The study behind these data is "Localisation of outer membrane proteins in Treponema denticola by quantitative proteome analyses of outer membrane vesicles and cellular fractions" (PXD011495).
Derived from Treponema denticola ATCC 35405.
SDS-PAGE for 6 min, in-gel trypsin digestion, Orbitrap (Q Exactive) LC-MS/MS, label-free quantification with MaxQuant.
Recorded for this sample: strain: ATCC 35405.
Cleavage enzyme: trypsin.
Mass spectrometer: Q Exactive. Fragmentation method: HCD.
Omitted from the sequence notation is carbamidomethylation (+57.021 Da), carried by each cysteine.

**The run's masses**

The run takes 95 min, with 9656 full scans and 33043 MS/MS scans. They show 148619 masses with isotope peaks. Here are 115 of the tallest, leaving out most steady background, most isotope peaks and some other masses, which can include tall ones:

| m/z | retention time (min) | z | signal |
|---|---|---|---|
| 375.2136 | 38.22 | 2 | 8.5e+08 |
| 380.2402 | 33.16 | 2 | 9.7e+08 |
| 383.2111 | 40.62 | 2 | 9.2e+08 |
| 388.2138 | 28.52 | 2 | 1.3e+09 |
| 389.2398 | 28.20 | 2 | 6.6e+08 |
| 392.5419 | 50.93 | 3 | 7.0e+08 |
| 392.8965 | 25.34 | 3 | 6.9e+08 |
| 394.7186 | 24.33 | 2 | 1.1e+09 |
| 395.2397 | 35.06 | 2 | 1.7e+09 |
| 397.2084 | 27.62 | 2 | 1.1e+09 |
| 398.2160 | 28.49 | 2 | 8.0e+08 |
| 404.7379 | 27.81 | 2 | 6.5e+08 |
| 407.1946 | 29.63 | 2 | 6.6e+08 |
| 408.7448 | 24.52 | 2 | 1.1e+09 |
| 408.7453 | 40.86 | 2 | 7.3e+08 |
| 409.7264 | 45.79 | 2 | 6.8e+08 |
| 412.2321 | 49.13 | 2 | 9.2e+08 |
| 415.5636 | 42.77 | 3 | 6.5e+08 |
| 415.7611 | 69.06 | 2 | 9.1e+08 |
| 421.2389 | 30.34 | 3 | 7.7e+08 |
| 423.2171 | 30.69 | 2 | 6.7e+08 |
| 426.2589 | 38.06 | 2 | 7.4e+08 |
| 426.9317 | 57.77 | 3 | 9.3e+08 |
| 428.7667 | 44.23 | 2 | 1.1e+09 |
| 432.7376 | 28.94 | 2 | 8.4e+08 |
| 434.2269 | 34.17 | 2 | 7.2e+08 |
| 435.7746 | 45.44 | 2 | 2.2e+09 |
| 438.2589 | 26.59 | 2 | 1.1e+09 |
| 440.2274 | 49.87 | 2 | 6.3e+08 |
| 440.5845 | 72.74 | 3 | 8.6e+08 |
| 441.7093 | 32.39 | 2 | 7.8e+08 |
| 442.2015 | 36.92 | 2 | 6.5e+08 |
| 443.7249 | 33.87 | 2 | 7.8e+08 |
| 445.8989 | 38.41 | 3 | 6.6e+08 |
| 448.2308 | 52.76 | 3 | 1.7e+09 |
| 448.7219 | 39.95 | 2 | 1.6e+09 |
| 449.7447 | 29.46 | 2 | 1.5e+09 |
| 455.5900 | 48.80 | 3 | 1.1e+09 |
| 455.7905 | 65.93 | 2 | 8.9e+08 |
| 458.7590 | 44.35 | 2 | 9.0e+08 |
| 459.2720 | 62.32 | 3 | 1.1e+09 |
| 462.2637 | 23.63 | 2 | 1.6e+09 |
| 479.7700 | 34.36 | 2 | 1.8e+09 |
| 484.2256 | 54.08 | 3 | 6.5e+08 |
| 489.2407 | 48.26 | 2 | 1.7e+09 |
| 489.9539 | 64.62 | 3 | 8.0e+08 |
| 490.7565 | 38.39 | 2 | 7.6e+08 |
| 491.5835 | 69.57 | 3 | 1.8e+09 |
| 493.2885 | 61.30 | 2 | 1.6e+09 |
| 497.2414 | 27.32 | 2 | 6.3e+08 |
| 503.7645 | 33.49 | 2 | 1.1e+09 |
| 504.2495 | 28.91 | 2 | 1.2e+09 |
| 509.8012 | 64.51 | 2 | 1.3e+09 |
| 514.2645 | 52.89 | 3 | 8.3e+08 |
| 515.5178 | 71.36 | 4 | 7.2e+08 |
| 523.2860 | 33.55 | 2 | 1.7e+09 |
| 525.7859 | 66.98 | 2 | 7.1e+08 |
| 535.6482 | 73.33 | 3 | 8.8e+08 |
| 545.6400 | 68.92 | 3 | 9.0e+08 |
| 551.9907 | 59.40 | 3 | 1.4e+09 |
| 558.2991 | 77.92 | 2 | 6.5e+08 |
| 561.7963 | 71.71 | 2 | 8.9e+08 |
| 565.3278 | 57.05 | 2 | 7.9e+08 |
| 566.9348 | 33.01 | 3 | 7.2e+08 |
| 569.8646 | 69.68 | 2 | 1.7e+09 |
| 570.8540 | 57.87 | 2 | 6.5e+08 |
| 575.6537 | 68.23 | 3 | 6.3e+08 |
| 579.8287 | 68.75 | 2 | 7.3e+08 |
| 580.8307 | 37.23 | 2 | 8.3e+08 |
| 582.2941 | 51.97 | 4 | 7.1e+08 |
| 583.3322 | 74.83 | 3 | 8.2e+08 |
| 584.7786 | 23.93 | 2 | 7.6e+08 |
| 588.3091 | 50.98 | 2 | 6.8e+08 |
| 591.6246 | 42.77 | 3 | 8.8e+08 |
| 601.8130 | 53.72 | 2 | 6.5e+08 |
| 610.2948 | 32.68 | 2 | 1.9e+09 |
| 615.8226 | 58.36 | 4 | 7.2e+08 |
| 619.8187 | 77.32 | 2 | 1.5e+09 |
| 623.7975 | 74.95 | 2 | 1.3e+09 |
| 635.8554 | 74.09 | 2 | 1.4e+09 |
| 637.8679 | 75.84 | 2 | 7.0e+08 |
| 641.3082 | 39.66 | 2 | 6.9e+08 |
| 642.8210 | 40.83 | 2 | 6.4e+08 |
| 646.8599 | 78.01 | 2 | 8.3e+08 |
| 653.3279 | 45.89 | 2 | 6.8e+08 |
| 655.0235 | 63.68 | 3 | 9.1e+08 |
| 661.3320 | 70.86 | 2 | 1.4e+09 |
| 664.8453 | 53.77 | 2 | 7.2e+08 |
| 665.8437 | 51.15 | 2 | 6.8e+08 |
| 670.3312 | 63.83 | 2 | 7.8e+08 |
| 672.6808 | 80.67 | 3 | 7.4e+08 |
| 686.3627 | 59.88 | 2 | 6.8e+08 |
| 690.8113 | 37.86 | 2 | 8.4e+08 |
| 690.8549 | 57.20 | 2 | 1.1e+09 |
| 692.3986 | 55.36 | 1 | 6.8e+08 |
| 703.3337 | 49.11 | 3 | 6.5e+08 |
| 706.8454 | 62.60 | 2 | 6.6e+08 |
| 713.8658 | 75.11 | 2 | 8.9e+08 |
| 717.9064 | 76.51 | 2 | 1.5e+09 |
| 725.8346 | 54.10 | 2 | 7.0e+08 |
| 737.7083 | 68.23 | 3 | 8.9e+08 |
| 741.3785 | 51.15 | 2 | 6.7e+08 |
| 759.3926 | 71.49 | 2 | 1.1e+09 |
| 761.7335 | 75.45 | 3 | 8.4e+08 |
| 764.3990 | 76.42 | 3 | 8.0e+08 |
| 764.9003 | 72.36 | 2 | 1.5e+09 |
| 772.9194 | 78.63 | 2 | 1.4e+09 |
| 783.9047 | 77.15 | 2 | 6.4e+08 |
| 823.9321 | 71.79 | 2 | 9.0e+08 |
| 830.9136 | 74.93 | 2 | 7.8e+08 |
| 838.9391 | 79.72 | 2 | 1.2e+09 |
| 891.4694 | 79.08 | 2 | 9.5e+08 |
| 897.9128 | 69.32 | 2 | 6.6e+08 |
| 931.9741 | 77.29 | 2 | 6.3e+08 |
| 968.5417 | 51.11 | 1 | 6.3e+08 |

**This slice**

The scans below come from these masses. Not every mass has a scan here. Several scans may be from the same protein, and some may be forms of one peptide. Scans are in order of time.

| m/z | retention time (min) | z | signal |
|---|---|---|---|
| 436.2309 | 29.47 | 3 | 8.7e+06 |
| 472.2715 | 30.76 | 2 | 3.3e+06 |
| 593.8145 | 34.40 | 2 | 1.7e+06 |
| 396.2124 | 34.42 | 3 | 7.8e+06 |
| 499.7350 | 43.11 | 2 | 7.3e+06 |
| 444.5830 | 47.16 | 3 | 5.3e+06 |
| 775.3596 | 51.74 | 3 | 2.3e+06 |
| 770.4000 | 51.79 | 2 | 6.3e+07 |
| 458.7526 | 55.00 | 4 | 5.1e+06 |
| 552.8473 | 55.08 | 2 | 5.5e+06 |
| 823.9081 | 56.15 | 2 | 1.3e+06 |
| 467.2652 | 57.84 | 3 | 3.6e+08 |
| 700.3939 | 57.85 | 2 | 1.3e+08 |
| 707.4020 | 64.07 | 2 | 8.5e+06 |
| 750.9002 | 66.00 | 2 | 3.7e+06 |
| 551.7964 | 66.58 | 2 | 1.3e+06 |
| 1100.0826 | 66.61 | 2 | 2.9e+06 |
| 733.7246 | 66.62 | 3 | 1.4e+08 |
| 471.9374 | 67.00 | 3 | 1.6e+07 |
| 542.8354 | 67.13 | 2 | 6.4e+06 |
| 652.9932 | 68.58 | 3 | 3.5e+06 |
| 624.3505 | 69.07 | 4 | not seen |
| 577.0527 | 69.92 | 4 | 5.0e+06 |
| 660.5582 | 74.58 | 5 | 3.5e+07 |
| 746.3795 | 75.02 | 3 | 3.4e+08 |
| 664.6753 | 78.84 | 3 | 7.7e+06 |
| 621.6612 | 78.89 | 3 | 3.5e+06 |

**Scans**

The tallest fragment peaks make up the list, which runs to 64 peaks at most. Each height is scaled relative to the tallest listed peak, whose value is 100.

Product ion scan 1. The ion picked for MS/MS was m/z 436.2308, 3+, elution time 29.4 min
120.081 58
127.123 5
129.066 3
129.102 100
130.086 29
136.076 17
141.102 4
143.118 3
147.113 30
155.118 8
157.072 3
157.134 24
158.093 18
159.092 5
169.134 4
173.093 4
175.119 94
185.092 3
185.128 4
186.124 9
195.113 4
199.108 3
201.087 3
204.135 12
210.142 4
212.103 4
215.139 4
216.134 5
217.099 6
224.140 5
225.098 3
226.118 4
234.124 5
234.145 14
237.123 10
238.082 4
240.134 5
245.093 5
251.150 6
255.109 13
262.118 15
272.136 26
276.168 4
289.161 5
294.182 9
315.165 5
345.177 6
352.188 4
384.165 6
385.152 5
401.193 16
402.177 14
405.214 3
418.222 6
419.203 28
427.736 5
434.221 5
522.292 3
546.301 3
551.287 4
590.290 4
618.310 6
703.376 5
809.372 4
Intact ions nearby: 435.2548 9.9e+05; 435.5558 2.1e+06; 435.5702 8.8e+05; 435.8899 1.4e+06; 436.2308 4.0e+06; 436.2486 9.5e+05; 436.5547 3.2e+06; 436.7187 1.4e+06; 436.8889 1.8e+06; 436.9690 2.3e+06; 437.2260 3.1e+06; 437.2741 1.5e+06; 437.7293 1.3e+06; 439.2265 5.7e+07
Peak annotations: -
Likeliest peptide: unassigned

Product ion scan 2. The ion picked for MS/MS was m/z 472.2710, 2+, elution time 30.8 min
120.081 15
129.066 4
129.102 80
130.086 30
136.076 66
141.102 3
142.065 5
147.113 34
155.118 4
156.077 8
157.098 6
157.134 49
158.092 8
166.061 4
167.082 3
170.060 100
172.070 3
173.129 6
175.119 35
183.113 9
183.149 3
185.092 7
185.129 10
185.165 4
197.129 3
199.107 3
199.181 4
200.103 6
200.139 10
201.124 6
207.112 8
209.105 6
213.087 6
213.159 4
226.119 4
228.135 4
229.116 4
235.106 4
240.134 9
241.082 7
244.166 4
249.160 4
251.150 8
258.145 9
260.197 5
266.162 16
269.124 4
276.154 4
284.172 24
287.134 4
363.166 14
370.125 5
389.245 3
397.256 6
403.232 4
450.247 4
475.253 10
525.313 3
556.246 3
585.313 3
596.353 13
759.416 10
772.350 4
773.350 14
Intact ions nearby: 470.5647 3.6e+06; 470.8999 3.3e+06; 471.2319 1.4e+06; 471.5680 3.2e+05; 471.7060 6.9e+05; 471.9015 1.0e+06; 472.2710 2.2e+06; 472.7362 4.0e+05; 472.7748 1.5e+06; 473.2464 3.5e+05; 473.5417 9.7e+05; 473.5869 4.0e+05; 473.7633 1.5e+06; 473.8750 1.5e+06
Peak annotations: y1-H2O 129.10 | y1-NH3 130.09 | imm. Y 136.08 | y1 147.11 | a2 157.13 | b2 185.13 | y2-H2O 266.16 | y2 284.17 | internal YAQ 363.17 | y3 397.26 | internal AQIH 450.25 | y4 525.31 | y5 596.35 | y6 759.42
Likeliest peptide: ALYAQIHK (95%)

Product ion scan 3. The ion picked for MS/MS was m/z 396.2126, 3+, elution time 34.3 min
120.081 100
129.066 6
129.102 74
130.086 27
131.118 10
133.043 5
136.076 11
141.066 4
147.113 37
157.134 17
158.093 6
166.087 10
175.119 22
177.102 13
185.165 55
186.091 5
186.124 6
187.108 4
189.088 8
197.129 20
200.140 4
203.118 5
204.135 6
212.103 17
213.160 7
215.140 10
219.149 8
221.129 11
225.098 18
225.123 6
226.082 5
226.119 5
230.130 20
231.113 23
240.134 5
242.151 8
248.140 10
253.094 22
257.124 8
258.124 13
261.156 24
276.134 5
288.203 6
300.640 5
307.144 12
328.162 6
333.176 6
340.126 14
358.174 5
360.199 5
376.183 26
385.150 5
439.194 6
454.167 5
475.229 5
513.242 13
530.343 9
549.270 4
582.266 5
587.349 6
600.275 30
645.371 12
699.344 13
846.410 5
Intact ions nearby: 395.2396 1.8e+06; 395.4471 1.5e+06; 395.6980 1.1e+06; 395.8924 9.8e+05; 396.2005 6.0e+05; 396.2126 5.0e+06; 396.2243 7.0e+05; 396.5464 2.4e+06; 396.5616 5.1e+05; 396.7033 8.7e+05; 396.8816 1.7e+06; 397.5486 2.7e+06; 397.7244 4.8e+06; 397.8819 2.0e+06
Peak annotations: imm. F 120.08 | y1-H2O 129.10 | y1-NH3 130.09 | y1 147.11 | a2 185.17 | y2-H2O 186.12 | y2-NH3 187.11 | y2 204.14 | b2 213.16 | internal SH 225.10 | internal IQ 242.15 | internal QF-CO 248.14 | internal HD 253.09 | y5(2+) 257.12 | y3 261.16 | internal QF 276.13 | y6(2+) 300.64 | internal SHD 340.13 | y4-H2O 358.17 | y4 376.18 | internal VSHD 439.19 | y5 513.24 | y6-H2O 582.27 | y6 600.28 | y7 699.34 | y8 846.41
Likeliest peptide: VIQFVSHDGGK (99%)

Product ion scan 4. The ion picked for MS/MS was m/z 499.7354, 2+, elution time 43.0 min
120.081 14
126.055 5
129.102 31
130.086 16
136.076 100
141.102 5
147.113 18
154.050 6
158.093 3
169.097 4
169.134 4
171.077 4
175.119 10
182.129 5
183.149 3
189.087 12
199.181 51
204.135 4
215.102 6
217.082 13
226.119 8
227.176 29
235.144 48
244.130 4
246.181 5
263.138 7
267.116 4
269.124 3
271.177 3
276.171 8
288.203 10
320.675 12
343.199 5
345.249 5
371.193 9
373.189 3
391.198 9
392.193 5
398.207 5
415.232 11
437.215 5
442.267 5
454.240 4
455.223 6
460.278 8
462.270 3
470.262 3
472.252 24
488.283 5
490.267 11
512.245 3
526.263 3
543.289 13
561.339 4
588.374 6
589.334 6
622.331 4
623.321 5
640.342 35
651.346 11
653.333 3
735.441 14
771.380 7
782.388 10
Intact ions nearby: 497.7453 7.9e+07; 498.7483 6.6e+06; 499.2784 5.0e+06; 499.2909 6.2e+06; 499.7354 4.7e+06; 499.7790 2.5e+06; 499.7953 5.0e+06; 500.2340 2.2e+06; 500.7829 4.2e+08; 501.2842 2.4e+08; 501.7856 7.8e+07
Peak annotations: -
Likeliest peptide: not identified

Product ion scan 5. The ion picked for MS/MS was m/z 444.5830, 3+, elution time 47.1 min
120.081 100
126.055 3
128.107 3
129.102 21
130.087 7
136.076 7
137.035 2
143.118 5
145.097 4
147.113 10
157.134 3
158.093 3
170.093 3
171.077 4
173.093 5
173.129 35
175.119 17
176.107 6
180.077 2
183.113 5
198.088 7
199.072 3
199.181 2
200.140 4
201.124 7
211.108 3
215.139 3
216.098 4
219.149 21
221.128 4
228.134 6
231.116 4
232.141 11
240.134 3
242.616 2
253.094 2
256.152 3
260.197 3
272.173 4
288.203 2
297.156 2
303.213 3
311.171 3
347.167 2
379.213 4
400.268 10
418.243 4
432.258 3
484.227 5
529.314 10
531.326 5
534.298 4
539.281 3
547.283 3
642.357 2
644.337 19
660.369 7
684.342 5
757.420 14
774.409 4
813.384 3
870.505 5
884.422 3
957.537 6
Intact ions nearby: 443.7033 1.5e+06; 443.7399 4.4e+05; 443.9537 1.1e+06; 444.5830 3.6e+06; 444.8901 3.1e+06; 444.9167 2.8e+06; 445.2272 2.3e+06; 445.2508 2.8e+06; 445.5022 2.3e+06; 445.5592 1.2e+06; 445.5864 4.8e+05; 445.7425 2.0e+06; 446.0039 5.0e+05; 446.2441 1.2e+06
Peak annotations: imm. F 120.08 | internal SI-CO 173.13 | internal SI-H2O 183.11 | internal QS-H2O 198.09 | internal VQ-CO 200.14 | internal SI 201.12 | internal QS 216.10 | a2 219.15 | internal VQ 228.13 | y4-H2O(2+) 256.15 | y2 272.17 | y6(2+) 379.21 | y3 400.27 | y4 529.31 | y9-H2O(2+) 534.30 | y5 644.34 | y6 757.42 | y7 870.51 | y8 957.54
Likeliest peptide: FVQSIIDEKRP (99%)

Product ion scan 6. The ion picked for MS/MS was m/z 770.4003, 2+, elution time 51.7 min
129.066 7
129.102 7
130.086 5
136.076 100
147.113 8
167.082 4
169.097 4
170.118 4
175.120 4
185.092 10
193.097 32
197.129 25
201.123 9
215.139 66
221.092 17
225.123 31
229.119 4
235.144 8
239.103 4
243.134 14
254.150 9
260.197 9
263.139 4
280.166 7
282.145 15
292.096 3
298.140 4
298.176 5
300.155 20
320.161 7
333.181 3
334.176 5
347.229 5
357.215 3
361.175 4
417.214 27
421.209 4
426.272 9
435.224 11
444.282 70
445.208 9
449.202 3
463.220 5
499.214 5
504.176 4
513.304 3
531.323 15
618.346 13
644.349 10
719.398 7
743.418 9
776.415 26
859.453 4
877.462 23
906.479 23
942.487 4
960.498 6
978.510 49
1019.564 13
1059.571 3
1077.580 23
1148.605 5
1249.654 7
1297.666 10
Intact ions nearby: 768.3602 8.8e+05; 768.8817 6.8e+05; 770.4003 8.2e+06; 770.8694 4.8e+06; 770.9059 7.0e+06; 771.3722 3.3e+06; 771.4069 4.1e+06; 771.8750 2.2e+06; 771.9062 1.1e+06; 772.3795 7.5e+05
Peak annotations: y1-H2O 129.10 | y1-NH3 130.09 | imm. Y 136.08 | y1 147.11 | internal SP-H2O 167.08 | internal SP 185.09 | internal GY-CO 193.10 | internal VT 201.12 | a2 215.14 | internal GY 221.09 | b2-H2O 225.12 | internal YV-CO 235.14 | b2 243.13 | y2 260.20 | internal YV 263.14 | internal PSL-H2O 280.17 | b3-H2O 282.15 | internal PSL 298.18 | b3 300.16 | internal GYV 320.16 | internal IGY 334.18 | y3 347.23 | internal TTGT 361.18 | internal GYVT 421.21 | y4-H2O 426.27 | a4 435.22 | y4 444.28 | b4-H2O 445.21 | b4 463.22 | y5-H2O 513.30 | y6 618.35 | y7 719.40 | y8 776.42 | y9-H2O 859.45 | y9 877.46 | y10-H2O 960.50 | y10 978.51 | y11-H2O 1059.57 | y11 1077.58 | y13 1297.67
Likeliest peptide: EIGYVTTGTSSPSLK (99%)

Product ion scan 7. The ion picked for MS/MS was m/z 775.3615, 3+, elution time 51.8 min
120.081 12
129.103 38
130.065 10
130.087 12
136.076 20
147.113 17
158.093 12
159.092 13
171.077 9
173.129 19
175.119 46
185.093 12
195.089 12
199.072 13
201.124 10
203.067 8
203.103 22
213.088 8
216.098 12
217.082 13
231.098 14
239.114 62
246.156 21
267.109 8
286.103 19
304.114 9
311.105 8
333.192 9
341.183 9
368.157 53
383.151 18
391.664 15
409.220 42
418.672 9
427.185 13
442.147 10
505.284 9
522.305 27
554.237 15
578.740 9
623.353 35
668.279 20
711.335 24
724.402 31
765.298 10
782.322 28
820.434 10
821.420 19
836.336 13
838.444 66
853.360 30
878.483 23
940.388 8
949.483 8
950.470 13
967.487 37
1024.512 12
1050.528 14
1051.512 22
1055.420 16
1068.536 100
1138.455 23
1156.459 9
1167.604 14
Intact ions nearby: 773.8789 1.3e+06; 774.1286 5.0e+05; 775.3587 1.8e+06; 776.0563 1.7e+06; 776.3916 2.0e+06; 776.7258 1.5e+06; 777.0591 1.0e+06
Peak annotations: imm. Y 136.08 | y1-NH3 158.09 | imm. W 159.09 | internal TV-CO 173.13 | y1 175.12 | internal TT-H2O 185.09 | internal DT-H2O 199.07 | internal TV 201.12 | internal SD 203.07 | internal TT 203.10 | internal TE-H2O 213.09 | internal NT 216.10 | internal DT 217.08 | internal TE 231.10 | b2 239.11 | y2 246.16 | internal HE 267.11 | internal SDT-H2O 286.10 | internal SDT 304.11 | b3 368.16 | b6-NH3(2+) 383.15 | b6(2+) 391.66 | y3 409.22 | b7-NH3(2+) 418.67 | b7(2+) 427.19 | y4-NH3 505.28 | y4 522.31 | b4 554.24 | b10(2+) 578.74 | y5 623.35 | b5 668.28 | y6 724.40 | b6-NH3 765.30 | b6 782.32 | y7-H2O 820.43 | y7-NH3 821.42 | b7-NH3 836.34 | y7 838.44 | b7 853.36 | b8 940.39 | y8-H2O 949.48 | y8 967.49 | y9-H2O 1050.53 | y9-NH3 1051.51 | b9 1055.42 | y9 1068.54 | b10-H2O 1138.46 | b10 1156.46 | y10 1167.60
Likeliest peptide: THEWNNASDTVTENTTLYAR with an M+1 precursor (99%)

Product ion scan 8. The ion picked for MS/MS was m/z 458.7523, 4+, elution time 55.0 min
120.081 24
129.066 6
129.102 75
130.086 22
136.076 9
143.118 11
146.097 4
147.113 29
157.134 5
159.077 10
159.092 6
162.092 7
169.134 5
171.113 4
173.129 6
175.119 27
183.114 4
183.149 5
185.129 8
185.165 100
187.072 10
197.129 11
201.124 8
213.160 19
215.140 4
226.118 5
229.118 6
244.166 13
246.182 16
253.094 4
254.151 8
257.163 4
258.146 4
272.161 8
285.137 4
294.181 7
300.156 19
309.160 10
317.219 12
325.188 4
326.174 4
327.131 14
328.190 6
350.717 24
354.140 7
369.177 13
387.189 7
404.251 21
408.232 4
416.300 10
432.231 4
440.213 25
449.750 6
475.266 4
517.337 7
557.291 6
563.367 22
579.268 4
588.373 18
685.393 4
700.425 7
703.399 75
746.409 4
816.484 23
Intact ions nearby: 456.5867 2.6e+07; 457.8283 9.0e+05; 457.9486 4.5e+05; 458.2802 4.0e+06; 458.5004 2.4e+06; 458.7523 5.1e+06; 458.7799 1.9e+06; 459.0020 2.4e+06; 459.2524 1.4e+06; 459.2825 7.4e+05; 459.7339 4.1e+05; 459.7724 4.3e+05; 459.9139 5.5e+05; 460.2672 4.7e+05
Peak annotations: imm. F 120.08 | y1-H2O 129.10 | y1-NH3 130.09 | y1 147.11 | b2 159.08 | a3 244.17 | b3-H2O 254.15 | b3 272.16 | y2 294.18 | y7-H2O(2+) 449.75
Likeliest peptide: TGLKPSSLMDHKLEFK with an M+1 precursor (45%)

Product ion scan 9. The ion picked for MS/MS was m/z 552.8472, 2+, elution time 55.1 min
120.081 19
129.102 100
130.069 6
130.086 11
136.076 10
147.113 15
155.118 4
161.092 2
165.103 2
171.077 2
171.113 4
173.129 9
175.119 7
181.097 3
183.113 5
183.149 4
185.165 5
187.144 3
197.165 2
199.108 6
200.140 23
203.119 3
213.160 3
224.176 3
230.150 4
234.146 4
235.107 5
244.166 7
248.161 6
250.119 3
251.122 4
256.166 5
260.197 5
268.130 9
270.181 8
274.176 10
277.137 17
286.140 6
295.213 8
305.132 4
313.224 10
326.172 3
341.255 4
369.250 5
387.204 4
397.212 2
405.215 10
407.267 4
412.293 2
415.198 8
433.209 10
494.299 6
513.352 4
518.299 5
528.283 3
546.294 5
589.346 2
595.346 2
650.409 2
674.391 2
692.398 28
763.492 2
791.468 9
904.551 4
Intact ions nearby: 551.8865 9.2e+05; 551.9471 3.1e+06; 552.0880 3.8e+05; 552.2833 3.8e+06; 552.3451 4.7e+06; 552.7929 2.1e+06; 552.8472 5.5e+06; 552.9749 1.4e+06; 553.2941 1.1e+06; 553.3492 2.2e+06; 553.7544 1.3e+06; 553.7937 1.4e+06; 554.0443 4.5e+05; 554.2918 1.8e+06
Peak annotations: imm. F 120.08 | y1-H2O 129.10 | y1-NH3 130.09 | y1 147.11 | b2-NH3 183.11 | b2 200.14 | y2 260.20 | internal PTS-H2O 268.13 | internal PTS 286.14 | b3-H2O 295.21 | b3 313.22 | internal KIV 341.26 | y3 407.27 | b4 412.29 | internal PTSF 433.21 | y4 494.30 | internal PTSFL 546.29 | y5 595.35 | y6-H2O 674.39 | y6 692.40 | y7 791.47 | y8 904.55
Likeliest peptide: AKIVPTSFLK with an M+1 precursor (99%)

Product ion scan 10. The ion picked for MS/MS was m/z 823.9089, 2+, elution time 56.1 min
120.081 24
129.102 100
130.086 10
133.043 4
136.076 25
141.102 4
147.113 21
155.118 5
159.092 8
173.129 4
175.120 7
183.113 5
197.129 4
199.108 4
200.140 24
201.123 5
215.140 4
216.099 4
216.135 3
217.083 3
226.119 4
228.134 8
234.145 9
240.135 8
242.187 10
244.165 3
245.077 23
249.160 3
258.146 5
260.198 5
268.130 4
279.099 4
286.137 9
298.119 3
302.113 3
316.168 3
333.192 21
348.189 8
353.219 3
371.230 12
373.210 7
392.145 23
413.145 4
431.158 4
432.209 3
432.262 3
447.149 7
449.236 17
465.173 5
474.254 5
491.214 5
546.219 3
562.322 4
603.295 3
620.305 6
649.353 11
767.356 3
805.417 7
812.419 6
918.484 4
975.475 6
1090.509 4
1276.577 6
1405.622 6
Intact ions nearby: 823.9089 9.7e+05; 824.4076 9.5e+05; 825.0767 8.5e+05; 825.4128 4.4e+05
Peak annotations: y1-H2O 129.10 | y1-NH3 130.09 | imm. Y 136.08 | y1 147.11 | imm. W 159.09 | y2-H2O 216.14 | y2 234.15 | b2 242.19 | y3 348.19 | b3-H2O 353.22 | b3 371.23 | internal EWD-H2O 413.15 | internal EWD 431.16 | y4-NH3 432.21 | y4 449.24 | y5 562.32 | y6 649.35 | y7 812.42 | y8 975.48 | y9 1090.51 | y10 1276.58 | y11 1405.62
Likeliest peptide: IKEWDYYSITNSK (99%)

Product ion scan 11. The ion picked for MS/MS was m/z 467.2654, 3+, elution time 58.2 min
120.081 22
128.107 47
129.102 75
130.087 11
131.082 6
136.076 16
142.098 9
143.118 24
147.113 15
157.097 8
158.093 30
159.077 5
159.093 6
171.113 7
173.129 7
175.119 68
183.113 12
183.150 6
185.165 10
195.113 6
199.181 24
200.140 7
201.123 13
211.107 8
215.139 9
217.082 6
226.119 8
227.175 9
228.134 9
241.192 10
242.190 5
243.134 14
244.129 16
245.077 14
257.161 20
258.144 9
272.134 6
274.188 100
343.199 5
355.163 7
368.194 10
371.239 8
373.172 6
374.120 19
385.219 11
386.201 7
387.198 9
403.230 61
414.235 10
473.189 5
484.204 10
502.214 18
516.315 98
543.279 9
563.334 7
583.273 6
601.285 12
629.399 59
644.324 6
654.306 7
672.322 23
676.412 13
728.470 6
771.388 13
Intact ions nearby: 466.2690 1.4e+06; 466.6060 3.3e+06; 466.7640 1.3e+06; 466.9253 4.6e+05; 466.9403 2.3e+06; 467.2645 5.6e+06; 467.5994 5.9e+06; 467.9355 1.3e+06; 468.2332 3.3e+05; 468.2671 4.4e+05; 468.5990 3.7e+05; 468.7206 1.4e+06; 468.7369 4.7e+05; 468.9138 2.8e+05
Peak annotations: a2 143.12 | y1-NH3 158.09 | b2 171.11 | y1 175.12 | internal LI-CO 199.18 | internal IE-CO 215.14 | internal DE-CO 217.08 | internal LI 227.18 | internal IE 243.13 | internal KD 244.13 | internal DE 245.08 | y2-NH3 257.16 | y2 274.19 | internal KDE-H2O 355.16 | internal KDE 373.17 | internal DEE 374.12 | y3-H2O 385.22 | b7(2+) 386.20 | y3 403.23 | b4 414.24 | internal DEEV 473.19 | internal KDEE 502.21 | y4 516.32 | b5 543.28 | y5 629.40 | a6 644.32 | b6-H2O 654.31 | b6 672.32 | y6 728.47 | b7 771.39
Likeliest peptide: GIKDEEVLIEVR (99%)

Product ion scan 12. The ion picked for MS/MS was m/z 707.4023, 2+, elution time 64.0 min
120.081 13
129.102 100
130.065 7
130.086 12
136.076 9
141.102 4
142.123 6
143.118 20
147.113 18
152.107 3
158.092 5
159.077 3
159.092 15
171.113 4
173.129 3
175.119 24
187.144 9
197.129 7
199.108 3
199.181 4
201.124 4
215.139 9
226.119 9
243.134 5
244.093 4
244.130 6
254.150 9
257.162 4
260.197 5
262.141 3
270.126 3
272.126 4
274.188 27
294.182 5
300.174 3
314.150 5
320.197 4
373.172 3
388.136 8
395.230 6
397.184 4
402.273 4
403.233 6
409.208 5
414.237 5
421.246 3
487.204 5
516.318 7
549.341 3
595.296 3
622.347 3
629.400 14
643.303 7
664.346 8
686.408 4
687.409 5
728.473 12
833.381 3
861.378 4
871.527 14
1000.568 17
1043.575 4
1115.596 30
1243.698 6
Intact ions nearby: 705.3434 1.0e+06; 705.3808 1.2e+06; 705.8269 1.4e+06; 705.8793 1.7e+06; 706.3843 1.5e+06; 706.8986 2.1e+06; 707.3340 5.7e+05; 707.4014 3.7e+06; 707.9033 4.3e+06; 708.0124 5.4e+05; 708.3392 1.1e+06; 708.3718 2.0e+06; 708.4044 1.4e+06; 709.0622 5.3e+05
Against scan 11, this peptide measures about 14.02 Da heavier. Shared peaks include that scan's b2, b4, y1, y2, y3, y4, y5 and y6.
Peak annotations: a2 143.12 | y1-NH3 158.09 | b2 171.11 | y1 175.12 | y2-NH3 257.16 | y2 274.19 | internal KDE 373.17 | internal DEE[Methyl] 388.14 | y3 403.23 | b4 414.24 | internal DEE[Methyl]V 487.20 | y4 516.32 | y10(2+) 622.35 | y5 629.40 | y6 728.47 | y7 871.53 | y8 1000.57 | y9 1115.60 | y10 1243.70
Likeliest peptide: GIKDEE[Methyl]VLIEVR (90%)

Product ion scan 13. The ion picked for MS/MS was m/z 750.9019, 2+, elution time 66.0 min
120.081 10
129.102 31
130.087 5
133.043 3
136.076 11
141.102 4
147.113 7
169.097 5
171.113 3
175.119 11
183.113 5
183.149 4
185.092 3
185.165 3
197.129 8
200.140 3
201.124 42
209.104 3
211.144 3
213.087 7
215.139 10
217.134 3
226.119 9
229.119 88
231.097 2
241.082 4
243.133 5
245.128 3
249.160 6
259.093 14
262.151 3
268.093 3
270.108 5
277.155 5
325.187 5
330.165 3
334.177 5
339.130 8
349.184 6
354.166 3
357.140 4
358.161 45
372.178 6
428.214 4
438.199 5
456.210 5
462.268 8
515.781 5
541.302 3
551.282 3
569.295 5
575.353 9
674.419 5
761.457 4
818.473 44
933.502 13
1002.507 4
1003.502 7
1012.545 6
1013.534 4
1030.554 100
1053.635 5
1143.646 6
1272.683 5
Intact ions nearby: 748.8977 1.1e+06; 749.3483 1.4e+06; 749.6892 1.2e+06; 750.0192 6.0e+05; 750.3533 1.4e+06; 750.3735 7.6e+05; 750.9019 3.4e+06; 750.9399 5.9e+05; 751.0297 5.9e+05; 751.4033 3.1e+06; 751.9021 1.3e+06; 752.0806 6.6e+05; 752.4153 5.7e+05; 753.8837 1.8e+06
Peak annotations: y1 175.12 | internal LP-CO 183.15 | internal PD-CO 185.09 | a2 201.12 | internal LP 211.14 | internal PD 213.09 | internal EL-CO 215.14 | b2 229.12 | internal EE-CO 231.10 | internal EE-H2O 241.08 | internal EL 243.13 | y2-NH3 245.13 | internal EE 259.09 | y2 262.15 | internal PDG 270.11 | a3 330.17 | y3 349.18 | internal EEL-H2O 354.17 | internal PDGS 357.14 | b3 358.16 | internal EEL 372.18 | internal PDGSV 456.21 | y4 462.27 | y10(2+) 515.78 | internal PDGSVI 569.30 | y5 575.35 | y6 674.42 | y7 761.46 | y8 818.47 | y9 933.50 | y10-H2O 1012.55 | y10-NH3 1013.53 | y10 1030.55 | y11 1143.65 | y12 1272.68
Likeliest peptide: VEELPDGSVILSSR (99%)

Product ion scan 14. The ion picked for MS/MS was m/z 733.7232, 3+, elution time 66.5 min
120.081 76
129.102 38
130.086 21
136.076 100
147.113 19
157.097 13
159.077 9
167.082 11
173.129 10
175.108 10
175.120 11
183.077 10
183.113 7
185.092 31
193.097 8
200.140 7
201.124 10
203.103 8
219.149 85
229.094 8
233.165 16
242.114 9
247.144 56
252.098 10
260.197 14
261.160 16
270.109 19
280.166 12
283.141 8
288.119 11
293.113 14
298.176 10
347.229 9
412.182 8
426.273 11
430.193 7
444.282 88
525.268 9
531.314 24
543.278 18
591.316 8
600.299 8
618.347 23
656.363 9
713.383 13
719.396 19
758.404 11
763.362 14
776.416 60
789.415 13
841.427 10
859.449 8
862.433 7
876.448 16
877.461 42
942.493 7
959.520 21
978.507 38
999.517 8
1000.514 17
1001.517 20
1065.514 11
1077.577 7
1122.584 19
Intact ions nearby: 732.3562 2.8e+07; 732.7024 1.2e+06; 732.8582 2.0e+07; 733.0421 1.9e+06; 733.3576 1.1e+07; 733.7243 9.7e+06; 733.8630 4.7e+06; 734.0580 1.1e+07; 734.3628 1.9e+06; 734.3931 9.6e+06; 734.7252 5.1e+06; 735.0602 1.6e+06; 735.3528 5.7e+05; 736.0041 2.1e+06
Relative to scan 6, the neutral mass is about 659.36 Da heavier. The peaks in common include that scan's y3, y4, y6, y7, y8, y9, y10 and y11. Moved by the same mass: scan 6's b3 to 959.52 (b9 here), b4 to 1122.58 (b10 here).
Peak annotations: imm. F 120.08 | y1-H2O 129.10 | y1-NH3 130.09 | imm. Y 136.08 | y1 147.11 | internal SP-CO 157.10 | internal TG 159.08 | internal SP-H2O 167.08 | internal VT-CO 173.13 | internal TT-CO 175.11 | internal VT-H2O 183.11 | internal SP 185.09 | internal VT 201.12 | internal TT 203.10 | a2 219.15 | internal FL-CO 233.17 | b2 247.14 | y2 260.20 | internal FL 261.16 | internal PSL-H2O 280.17 | internal PSL 298.18 | y3 347.23 | y4-H2O 426.27 | internal GDKE 430.19 | y4 444.28 | y5 531.31 | y6 618.35 | y7 719.40 | y8-H2O 758.40 | y8 776.42 | b7 789.42 | y9-H2O 859.45 | y9 877.46 | b9-NH3 942.49 | b9 959.52 | y10 978.51 | y11 1077.58 | b10 1122.58
Likeliest peptide: VFLGDKEIGYVTTGTSSPSLK (99%)

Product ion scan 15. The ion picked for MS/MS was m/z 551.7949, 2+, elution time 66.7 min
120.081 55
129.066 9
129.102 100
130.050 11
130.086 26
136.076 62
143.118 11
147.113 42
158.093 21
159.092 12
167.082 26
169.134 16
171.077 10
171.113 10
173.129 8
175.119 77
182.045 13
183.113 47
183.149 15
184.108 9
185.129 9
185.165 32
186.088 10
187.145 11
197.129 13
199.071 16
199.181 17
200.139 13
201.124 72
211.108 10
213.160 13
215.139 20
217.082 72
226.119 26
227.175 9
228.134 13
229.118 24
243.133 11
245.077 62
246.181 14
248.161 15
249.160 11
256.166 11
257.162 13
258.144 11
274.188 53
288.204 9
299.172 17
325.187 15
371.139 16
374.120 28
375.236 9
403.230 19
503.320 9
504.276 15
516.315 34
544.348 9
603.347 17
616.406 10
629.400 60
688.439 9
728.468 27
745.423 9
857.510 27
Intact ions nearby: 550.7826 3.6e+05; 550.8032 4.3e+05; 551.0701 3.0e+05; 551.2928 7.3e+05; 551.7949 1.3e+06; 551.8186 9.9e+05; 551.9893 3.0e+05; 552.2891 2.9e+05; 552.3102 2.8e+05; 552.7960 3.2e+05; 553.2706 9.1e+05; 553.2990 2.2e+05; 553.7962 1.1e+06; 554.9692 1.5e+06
Peak annotations: y1-NH3 158.09 | y1 175.12 | a2 217.08 | b2 245.08 | y2-NH3 257.16 | y2 274.19 | b3 374.12 | y3 403.23 | y4 516.32 | y5 629.40 | y6 728.47 | y7 857.51
Likeliest peptide: DEEVLIEVR with an M+1 precursor (99%)

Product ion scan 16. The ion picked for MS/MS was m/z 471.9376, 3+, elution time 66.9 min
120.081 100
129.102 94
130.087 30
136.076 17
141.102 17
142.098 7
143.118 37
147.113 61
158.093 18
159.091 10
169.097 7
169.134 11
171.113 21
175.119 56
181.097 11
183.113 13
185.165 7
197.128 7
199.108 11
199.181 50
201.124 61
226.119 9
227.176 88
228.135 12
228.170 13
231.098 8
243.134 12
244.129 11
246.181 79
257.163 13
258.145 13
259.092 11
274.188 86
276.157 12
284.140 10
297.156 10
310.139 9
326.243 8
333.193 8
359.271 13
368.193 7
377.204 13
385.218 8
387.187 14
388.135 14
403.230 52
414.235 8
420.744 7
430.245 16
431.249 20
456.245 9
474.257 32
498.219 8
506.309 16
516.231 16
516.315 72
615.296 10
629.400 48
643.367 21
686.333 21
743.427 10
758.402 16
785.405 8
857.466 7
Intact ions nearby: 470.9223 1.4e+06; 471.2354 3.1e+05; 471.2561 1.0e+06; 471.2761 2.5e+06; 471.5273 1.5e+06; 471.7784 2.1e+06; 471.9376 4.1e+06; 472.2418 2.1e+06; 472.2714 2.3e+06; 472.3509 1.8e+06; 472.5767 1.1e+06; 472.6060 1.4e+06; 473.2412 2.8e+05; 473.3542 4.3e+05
Peak annotations: b3-H2O(2+) 141.10 | a2 143.12 | y1-NH3 158.09 | b2 171.11 | y1 175.12 | b4-NH3(2+) 199.11 | y2-NH3 257.16 | y2 274.19 | internal VLI 326.24 | y3-H2O 385.22 | internal KDE[Methyl] 387.19 | internal DE[Methyl]E 388.14 | y3 403.23 | b4 414.24 | y7-NH3(2+) 420.74 | internal KDE[Methyl]E 516.23 | y4 516.32 | y5 629.40 | b6 686.33 | b7 785.41
Likeliest peptide: GIKDE[Methyl]EVLIEVR (45%) / GIKDEE[Methyl]VLIEVR (45%)
Localization is not certain.

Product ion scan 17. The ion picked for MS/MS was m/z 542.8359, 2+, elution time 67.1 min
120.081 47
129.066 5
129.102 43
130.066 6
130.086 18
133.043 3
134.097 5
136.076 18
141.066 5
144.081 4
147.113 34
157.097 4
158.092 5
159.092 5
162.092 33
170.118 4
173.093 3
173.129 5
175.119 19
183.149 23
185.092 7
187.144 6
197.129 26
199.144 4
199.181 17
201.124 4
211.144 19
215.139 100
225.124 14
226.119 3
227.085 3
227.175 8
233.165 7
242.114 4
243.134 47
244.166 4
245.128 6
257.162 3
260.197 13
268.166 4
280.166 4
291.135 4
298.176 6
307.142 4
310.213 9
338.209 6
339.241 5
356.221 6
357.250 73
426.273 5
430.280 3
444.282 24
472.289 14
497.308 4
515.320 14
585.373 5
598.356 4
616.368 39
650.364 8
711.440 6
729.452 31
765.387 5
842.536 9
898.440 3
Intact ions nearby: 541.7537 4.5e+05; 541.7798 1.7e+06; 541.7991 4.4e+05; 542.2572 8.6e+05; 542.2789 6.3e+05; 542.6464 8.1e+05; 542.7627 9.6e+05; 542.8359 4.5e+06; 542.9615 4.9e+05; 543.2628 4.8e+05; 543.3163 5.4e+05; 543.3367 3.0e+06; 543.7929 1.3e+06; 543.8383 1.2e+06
Peak annotations: y1-H2O 129.10 | y1-NH3 130.09 | y1 147.11 | internal SP-CO 157.10 | internal TA 173.09 | internal PL-CO 183.15 | internal SP 185.09 | internal LI-CO 199.18 | internal PL 211.14 | a2 215.14 | b2-H2O 225.12 | internal LI 227.18 | b2 243.13 | y2 260.20 | internal SPL-H2O 280.17 | internal SPL 298.18 | b3-H2O 338.21 | y3-H2O 339.24 | b3 356.22 | y3 357.25 | y4-H2O 426.27 | y4 444.28 | y5-H2O 497.31 | y5 515.32 | y6-H2O 598.36 | y6 616.37 | y7-H2O 711.44 | y7 729.45 | y8 842.54
Likeliest peptide: ELILTASPLK (99%)

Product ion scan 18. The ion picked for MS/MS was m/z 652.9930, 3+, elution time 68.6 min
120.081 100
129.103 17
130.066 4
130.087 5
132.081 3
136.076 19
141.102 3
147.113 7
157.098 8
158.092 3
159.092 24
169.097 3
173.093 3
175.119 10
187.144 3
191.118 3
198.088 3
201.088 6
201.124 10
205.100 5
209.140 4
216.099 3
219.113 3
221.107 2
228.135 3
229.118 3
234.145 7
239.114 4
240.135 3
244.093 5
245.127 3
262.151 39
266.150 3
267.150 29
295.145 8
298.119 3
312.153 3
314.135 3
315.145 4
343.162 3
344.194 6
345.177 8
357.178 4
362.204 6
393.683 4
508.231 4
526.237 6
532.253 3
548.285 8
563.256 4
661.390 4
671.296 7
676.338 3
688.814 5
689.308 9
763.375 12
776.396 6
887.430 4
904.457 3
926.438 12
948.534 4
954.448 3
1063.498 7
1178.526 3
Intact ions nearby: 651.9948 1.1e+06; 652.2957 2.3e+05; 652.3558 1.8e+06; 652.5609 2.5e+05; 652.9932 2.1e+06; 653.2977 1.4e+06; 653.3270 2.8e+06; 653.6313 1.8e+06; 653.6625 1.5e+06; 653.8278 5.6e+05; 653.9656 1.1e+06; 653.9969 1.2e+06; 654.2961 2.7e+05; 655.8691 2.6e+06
Peak annotations: y1-H2O 129.10 | y1-NH3 130.09 | imm. Y 136.08 | y1 147.11 | imm. W 159.09 | y3-NH3(2+) 173.09 | y2 234.15 | internal PPA 266.15 | internal VQD 343.16 | y3-H2O 344.19 | y3-NH3 345.18 | internal QDL 357.18 | y3 362.20 | b6(2+) 393.68 | b4-H2O 508.23 | b4 526.24 | y4 548.29 | b5-H2O 671.30 | b5 689.31 | y6 776.40 | y7-NH3 887.43 | y7 904.46 | b8 954.45
Likeliest peptide: WTHTYPPAVQDLWQSK (99%)

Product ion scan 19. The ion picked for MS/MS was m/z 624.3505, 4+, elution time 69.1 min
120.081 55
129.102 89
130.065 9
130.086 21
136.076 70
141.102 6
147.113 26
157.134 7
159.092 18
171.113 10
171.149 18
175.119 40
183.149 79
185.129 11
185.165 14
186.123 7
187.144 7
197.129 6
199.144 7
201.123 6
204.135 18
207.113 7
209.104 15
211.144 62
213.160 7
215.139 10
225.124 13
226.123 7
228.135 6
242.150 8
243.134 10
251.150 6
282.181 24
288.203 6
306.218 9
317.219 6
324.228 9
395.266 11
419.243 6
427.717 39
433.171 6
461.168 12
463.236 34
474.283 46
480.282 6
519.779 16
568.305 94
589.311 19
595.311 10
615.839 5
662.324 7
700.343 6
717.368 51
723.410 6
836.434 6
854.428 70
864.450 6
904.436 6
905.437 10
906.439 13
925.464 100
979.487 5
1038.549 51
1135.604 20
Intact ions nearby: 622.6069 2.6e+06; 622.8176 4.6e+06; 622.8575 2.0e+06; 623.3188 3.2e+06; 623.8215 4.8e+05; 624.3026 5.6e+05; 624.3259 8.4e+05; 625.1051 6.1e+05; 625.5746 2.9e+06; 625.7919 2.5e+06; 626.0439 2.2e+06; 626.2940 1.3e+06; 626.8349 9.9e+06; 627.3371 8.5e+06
Peak annotations: -
Likeliest peptide: unidentified

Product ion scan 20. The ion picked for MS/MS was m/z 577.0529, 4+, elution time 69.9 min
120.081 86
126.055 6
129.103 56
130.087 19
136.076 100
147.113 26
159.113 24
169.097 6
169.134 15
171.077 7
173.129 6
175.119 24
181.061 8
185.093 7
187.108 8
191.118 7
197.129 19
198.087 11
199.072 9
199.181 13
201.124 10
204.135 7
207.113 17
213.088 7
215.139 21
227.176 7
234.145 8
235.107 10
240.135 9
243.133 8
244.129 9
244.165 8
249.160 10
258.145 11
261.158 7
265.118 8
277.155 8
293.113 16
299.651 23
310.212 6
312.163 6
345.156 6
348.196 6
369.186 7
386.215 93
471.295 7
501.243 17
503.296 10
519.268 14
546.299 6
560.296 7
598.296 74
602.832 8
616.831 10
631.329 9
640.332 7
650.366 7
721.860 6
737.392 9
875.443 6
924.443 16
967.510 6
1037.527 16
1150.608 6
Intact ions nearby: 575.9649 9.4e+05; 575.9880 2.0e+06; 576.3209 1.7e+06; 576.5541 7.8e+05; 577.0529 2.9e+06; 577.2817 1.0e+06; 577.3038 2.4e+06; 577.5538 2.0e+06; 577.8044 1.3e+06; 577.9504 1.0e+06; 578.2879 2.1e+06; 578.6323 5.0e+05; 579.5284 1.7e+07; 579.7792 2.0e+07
Peak annotations: imm. F 120.08 | imm. Y 136.08 | internal PV-CO 169.13 | internal SL-CO 173.13 | y1 175.12 | internal DP-CO 185.09 | internal PV 197.13 | internal SL 201.12 | internal DP 213.09 | internal KD 244.13 | internal YL-CO 249.16 | internal YL 277.16 | y6(2+) 299.65 | y4-NH3 369.19 | y4 386.22 | y5 501.24 | y6 598.30 | b11(2+) 616.83 | b19(2+) 1037.53
Likeliest peptide: KTDTKDPVYLAFQSLPDGPGR (90%)

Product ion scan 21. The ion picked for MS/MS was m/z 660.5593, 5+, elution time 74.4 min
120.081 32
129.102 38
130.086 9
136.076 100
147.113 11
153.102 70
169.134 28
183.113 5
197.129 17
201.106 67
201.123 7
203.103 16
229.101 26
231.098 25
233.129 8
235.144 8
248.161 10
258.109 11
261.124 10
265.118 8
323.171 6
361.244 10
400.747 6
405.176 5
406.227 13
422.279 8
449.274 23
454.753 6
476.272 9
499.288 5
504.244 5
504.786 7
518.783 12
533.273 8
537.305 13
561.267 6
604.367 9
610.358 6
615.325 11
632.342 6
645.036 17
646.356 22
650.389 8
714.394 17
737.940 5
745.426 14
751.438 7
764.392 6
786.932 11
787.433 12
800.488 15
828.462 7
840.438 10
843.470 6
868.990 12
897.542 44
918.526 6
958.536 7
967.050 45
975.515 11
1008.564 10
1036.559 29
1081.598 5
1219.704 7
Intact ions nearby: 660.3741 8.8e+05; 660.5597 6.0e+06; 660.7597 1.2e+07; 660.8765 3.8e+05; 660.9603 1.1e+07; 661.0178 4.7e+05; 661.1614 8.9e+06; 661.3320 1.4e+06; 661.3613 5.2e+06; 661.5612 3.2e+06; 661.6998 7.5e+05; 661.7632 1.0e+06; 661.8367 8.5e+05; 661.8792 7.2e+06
Peak annotations: -
Likeliest peptide: unassigned

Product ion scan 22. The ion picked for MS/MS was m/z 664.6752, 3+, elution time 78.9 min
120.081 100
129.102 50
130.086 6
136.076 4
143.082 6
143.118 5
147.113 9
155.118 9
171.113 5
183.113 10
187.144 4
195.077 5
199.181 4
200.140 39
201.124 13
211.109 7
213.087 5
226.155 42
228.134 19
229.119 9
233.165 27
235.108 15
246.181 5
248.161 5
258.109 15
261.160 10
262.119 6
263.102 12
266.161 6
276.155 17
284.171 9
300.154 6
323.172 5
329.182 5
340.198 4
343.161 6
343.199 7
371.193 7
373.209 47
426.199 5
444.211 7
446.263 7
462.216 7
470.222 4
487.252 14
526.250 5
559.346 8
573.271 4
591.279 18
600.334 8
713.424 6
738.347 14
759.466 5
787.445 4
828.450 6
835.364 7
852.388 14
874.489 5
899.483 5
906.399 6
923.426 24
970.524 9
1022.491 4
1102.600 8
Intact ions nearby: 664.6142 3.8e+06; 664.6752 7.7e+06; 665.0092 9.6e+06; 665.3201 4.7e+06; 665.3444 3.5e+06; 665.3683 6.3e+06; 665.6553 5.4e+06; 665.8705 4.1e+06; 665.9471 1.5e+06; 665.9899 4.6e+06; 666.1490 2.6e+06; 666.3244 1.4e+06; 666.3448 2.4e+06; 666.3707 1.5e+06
Peak annotations: imm. F 120.08 | internal AA 143.08 | internal AV-CO 143.12 | internal AV 171.11 | b2-NH3 183.11 | b2 200.14 | internal DI-CO 201.12 | internal PK 226.16 | internal LN 228.13 | internal DI 229.12 | internal DF-CO 235.11 | internal AAD 258.11 | internal FN 262.12 | internal DF 263.10 | y2 276.16 | internal ADI 300.15 | b3 329.18 | internal NPK 340.20 | internal AADI 371.19 | y3 373.21 | b4-H2O 426.20 | b4 444.21 | b8(2+) 462.22 | y4-NH3 470.22 | y4 487.25 | b5-H2O 573.27 | b5 591.28 | y5 600.33 | y6 713.42 | b6 738.35 | y7 828.45 | b7-NH3 835.36 | b7 852.39 | y8 899.48 | b8-NH3 906.40 | b8 923.43 | y9 970.52 | b9 1022.49
Likeliest peptide: KAEDFFNAVAADILNPKE (99%)

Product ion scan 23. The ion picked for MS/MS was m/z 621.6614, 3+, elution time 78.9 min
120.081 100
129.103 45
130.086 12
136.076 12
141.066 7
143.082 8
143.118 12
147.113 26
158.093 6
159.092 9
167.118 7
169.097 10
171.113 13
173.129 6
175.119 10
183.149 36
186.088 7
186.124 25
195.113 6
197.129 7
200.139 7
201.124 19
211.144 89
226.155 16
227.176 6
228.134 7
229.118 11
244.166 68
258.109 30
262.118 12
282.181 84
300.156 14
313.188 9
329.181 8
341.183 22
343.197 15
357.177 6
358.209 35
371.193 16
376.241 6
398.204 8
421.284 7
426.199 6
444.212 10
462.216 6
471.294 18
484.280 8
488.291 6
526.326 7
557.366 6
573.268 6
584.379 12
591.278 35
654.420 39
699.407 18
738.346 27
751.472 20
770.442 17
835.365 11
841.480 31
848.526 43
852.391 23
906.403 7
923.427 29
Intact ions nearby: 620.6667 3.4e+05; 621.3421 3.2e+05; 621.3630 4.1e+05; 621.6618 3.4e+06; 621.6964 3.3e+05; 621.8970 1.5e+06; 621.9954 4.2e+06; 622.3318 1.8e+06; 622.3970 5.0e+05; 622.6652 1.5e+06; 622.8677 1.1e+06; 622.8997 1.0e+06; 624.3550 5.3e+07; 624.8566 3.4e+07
Relative to scan 22, this peptide measures about 129.04 Da lighter. The peaks in common include scan 22's b2, b3, b4, b5, b6, b7, b8 and b8(2+). Moved by the same mass: that scan's y2 to 147.11 (y1 here), y3 to 244.17 (y2 here), y4 to 358.21 (y3 here), y5 to 471.29 (y4 here), y6 to 584.38 (y5 here).
Peak annotations: imm. F 120.08 | y1-H2O 129.10 | y1-NH3 130.09 | internal AA 143.08 | internal AV-CO 143.12 | y1 147.11 | internal NA-CO 158.09 | internal AV 171.11 | internal NA 186.09 | b2 200.14 | internal DI-CO 201.12 | y2-H2O 226.16 | internal IL 227.18 | internal LN 228.13 | internal DI 229.12 | y2 244.17 | internal AAD 258.11 | internal FN 262.12 | internal ADI 300.16 | internal AVAA 313.19 | b3 329.18 | y3-NH3 341.18 | internal VAAD 357.18 | y3 358.21 | internal AADI 371.19 | b4-H2O 426.20 | b4 444.21 | b8(2+) 462.22 | y4 471.29 | b5-H2O 573.27 | y5 584.38 | b5 591.28 | y6 699.41 | b6 738.35 | y7 770.44 | b7-NH3 835.37 | y8 841.48 | b7 852.39 | b8-NH3 906.40 | b8 923.43
Likeliest peptide: KAEDFFNAVAADILNPK (99%)

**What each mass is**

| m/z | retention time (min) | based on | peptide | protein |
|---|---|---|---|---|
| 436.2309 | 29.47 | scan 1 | unknown | - |
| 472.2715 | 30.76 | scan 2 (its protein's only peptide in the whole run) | ALYAQIHK | Hydrolase, haloacid dehalogenase-like family (Q73LI4) (rests on one peptide) |
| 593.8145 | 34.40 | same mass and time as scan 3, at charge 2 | VIQFVSHDGGK | exo-alpha-sialidase (Q73QH2) |
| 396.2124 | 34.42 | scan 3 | VIQFVSHDGGK | exo-alpha-sialidase (Q73QH2) |
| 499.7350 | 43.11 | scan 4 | unknown | - |
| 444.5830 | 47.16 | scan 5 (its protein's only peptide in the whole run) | FVQSIIDEKRP | cinI (rests on one peptide) |
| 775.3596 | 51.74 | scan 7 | THEWNNASDTVTENTTLYAR with an M+1 precursor | exo-alpha-sialidase (Q73QH2) |
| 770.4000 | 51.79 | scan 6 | EIGYVTTGTSSPSLK | gcvT |
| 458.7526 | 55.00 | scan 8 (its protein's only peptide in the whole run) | TGLKPSSLMDHKLEFK with an M+1 precursor (only a guess) | DUF2804 domain-containing protein (Q73N19), if the peptide is right (rests on one peptide) |
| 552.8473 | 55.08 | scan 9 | AKIVPTSFLK with an M+1 precursor | gcvT |
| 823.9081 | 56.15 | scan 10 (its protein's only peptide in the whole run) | IKEWDYYSITNSK | DUF2804 domain-containing protein (Q73N19) (rests on one peptide) |
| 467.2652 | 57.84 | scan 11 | GIKDEEVLIEVR | gcvT |
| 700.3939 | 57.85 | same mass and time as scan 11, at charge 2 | GIKDEEVLIEVR | gcvT |
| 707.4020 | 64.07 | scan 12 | GIKDEE[Methyl]VLIEVR | gcvT |
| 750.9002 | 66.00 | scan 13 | VEELPDGSVILSSR | exo-alpha-sialidase (Q73QH2) |
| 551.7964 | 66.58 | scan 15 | DEEVLIEVR with an M+1 precursor | gcvT |
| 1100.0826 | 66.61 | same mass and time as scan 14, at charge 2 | VFLGDKEIGYVTTGTSSPSLK | gcvT |
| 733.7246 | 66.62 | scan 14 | VFLGDKEIGYVTTGTSSPSLK | gcvT |
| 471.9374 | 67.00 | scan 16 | GIKDE[Methyl]EVLIEVR (site uncertain) | gcvT |
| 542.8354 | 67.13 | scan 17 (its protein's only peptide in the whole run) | ELILTASPLK | Multidrug-efflux transporter (Q73J66) (rests on one peptide) |
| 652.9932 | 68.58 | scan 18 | WTHTYPPAVQDLWQSK | exo-alpha-sialidase (Q73QH2) |
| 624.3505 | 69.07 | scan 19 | unknown | - |
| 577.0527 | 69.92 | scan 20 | KTDTKDPVYLAFQSLPDGPGR | exo-alpha-sialidase (Q73QH2) |
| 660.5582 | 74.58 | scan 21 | unknown | - |
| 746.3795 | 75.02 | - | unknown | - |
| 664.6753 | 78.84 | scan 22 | KAEDFFNAVAADILNPKE | DUF304 domain-containing protein (Q73JX6) |
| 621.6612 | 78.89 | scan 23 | KAEDFFNAVAADILNPK | DUF304 domain-containing protein (Q73JX6) |

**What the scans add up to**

- Scans 3, 7, 13, 18 and 20: 5 peptides of exo-alpha-sialidase (TDE_0471, Q73QH2). These scans cover residues 96-131, 239-249, 341-354 and 403-423 of its 543 residues.
- Scans 6, 9, 11, 12, 14, 15 and 16: 5 peptides of aminomethyltransferase (gcvT, Q73M82). These scans cover residues 296-316, 327-338 and 344-353 of its 357 residues.
- Scans 22 and 23: 2 peptides of DUF304 domain-containing protein (TDE_2537, Q73JX6). These scans cover residues 153-170 of its 170 residues.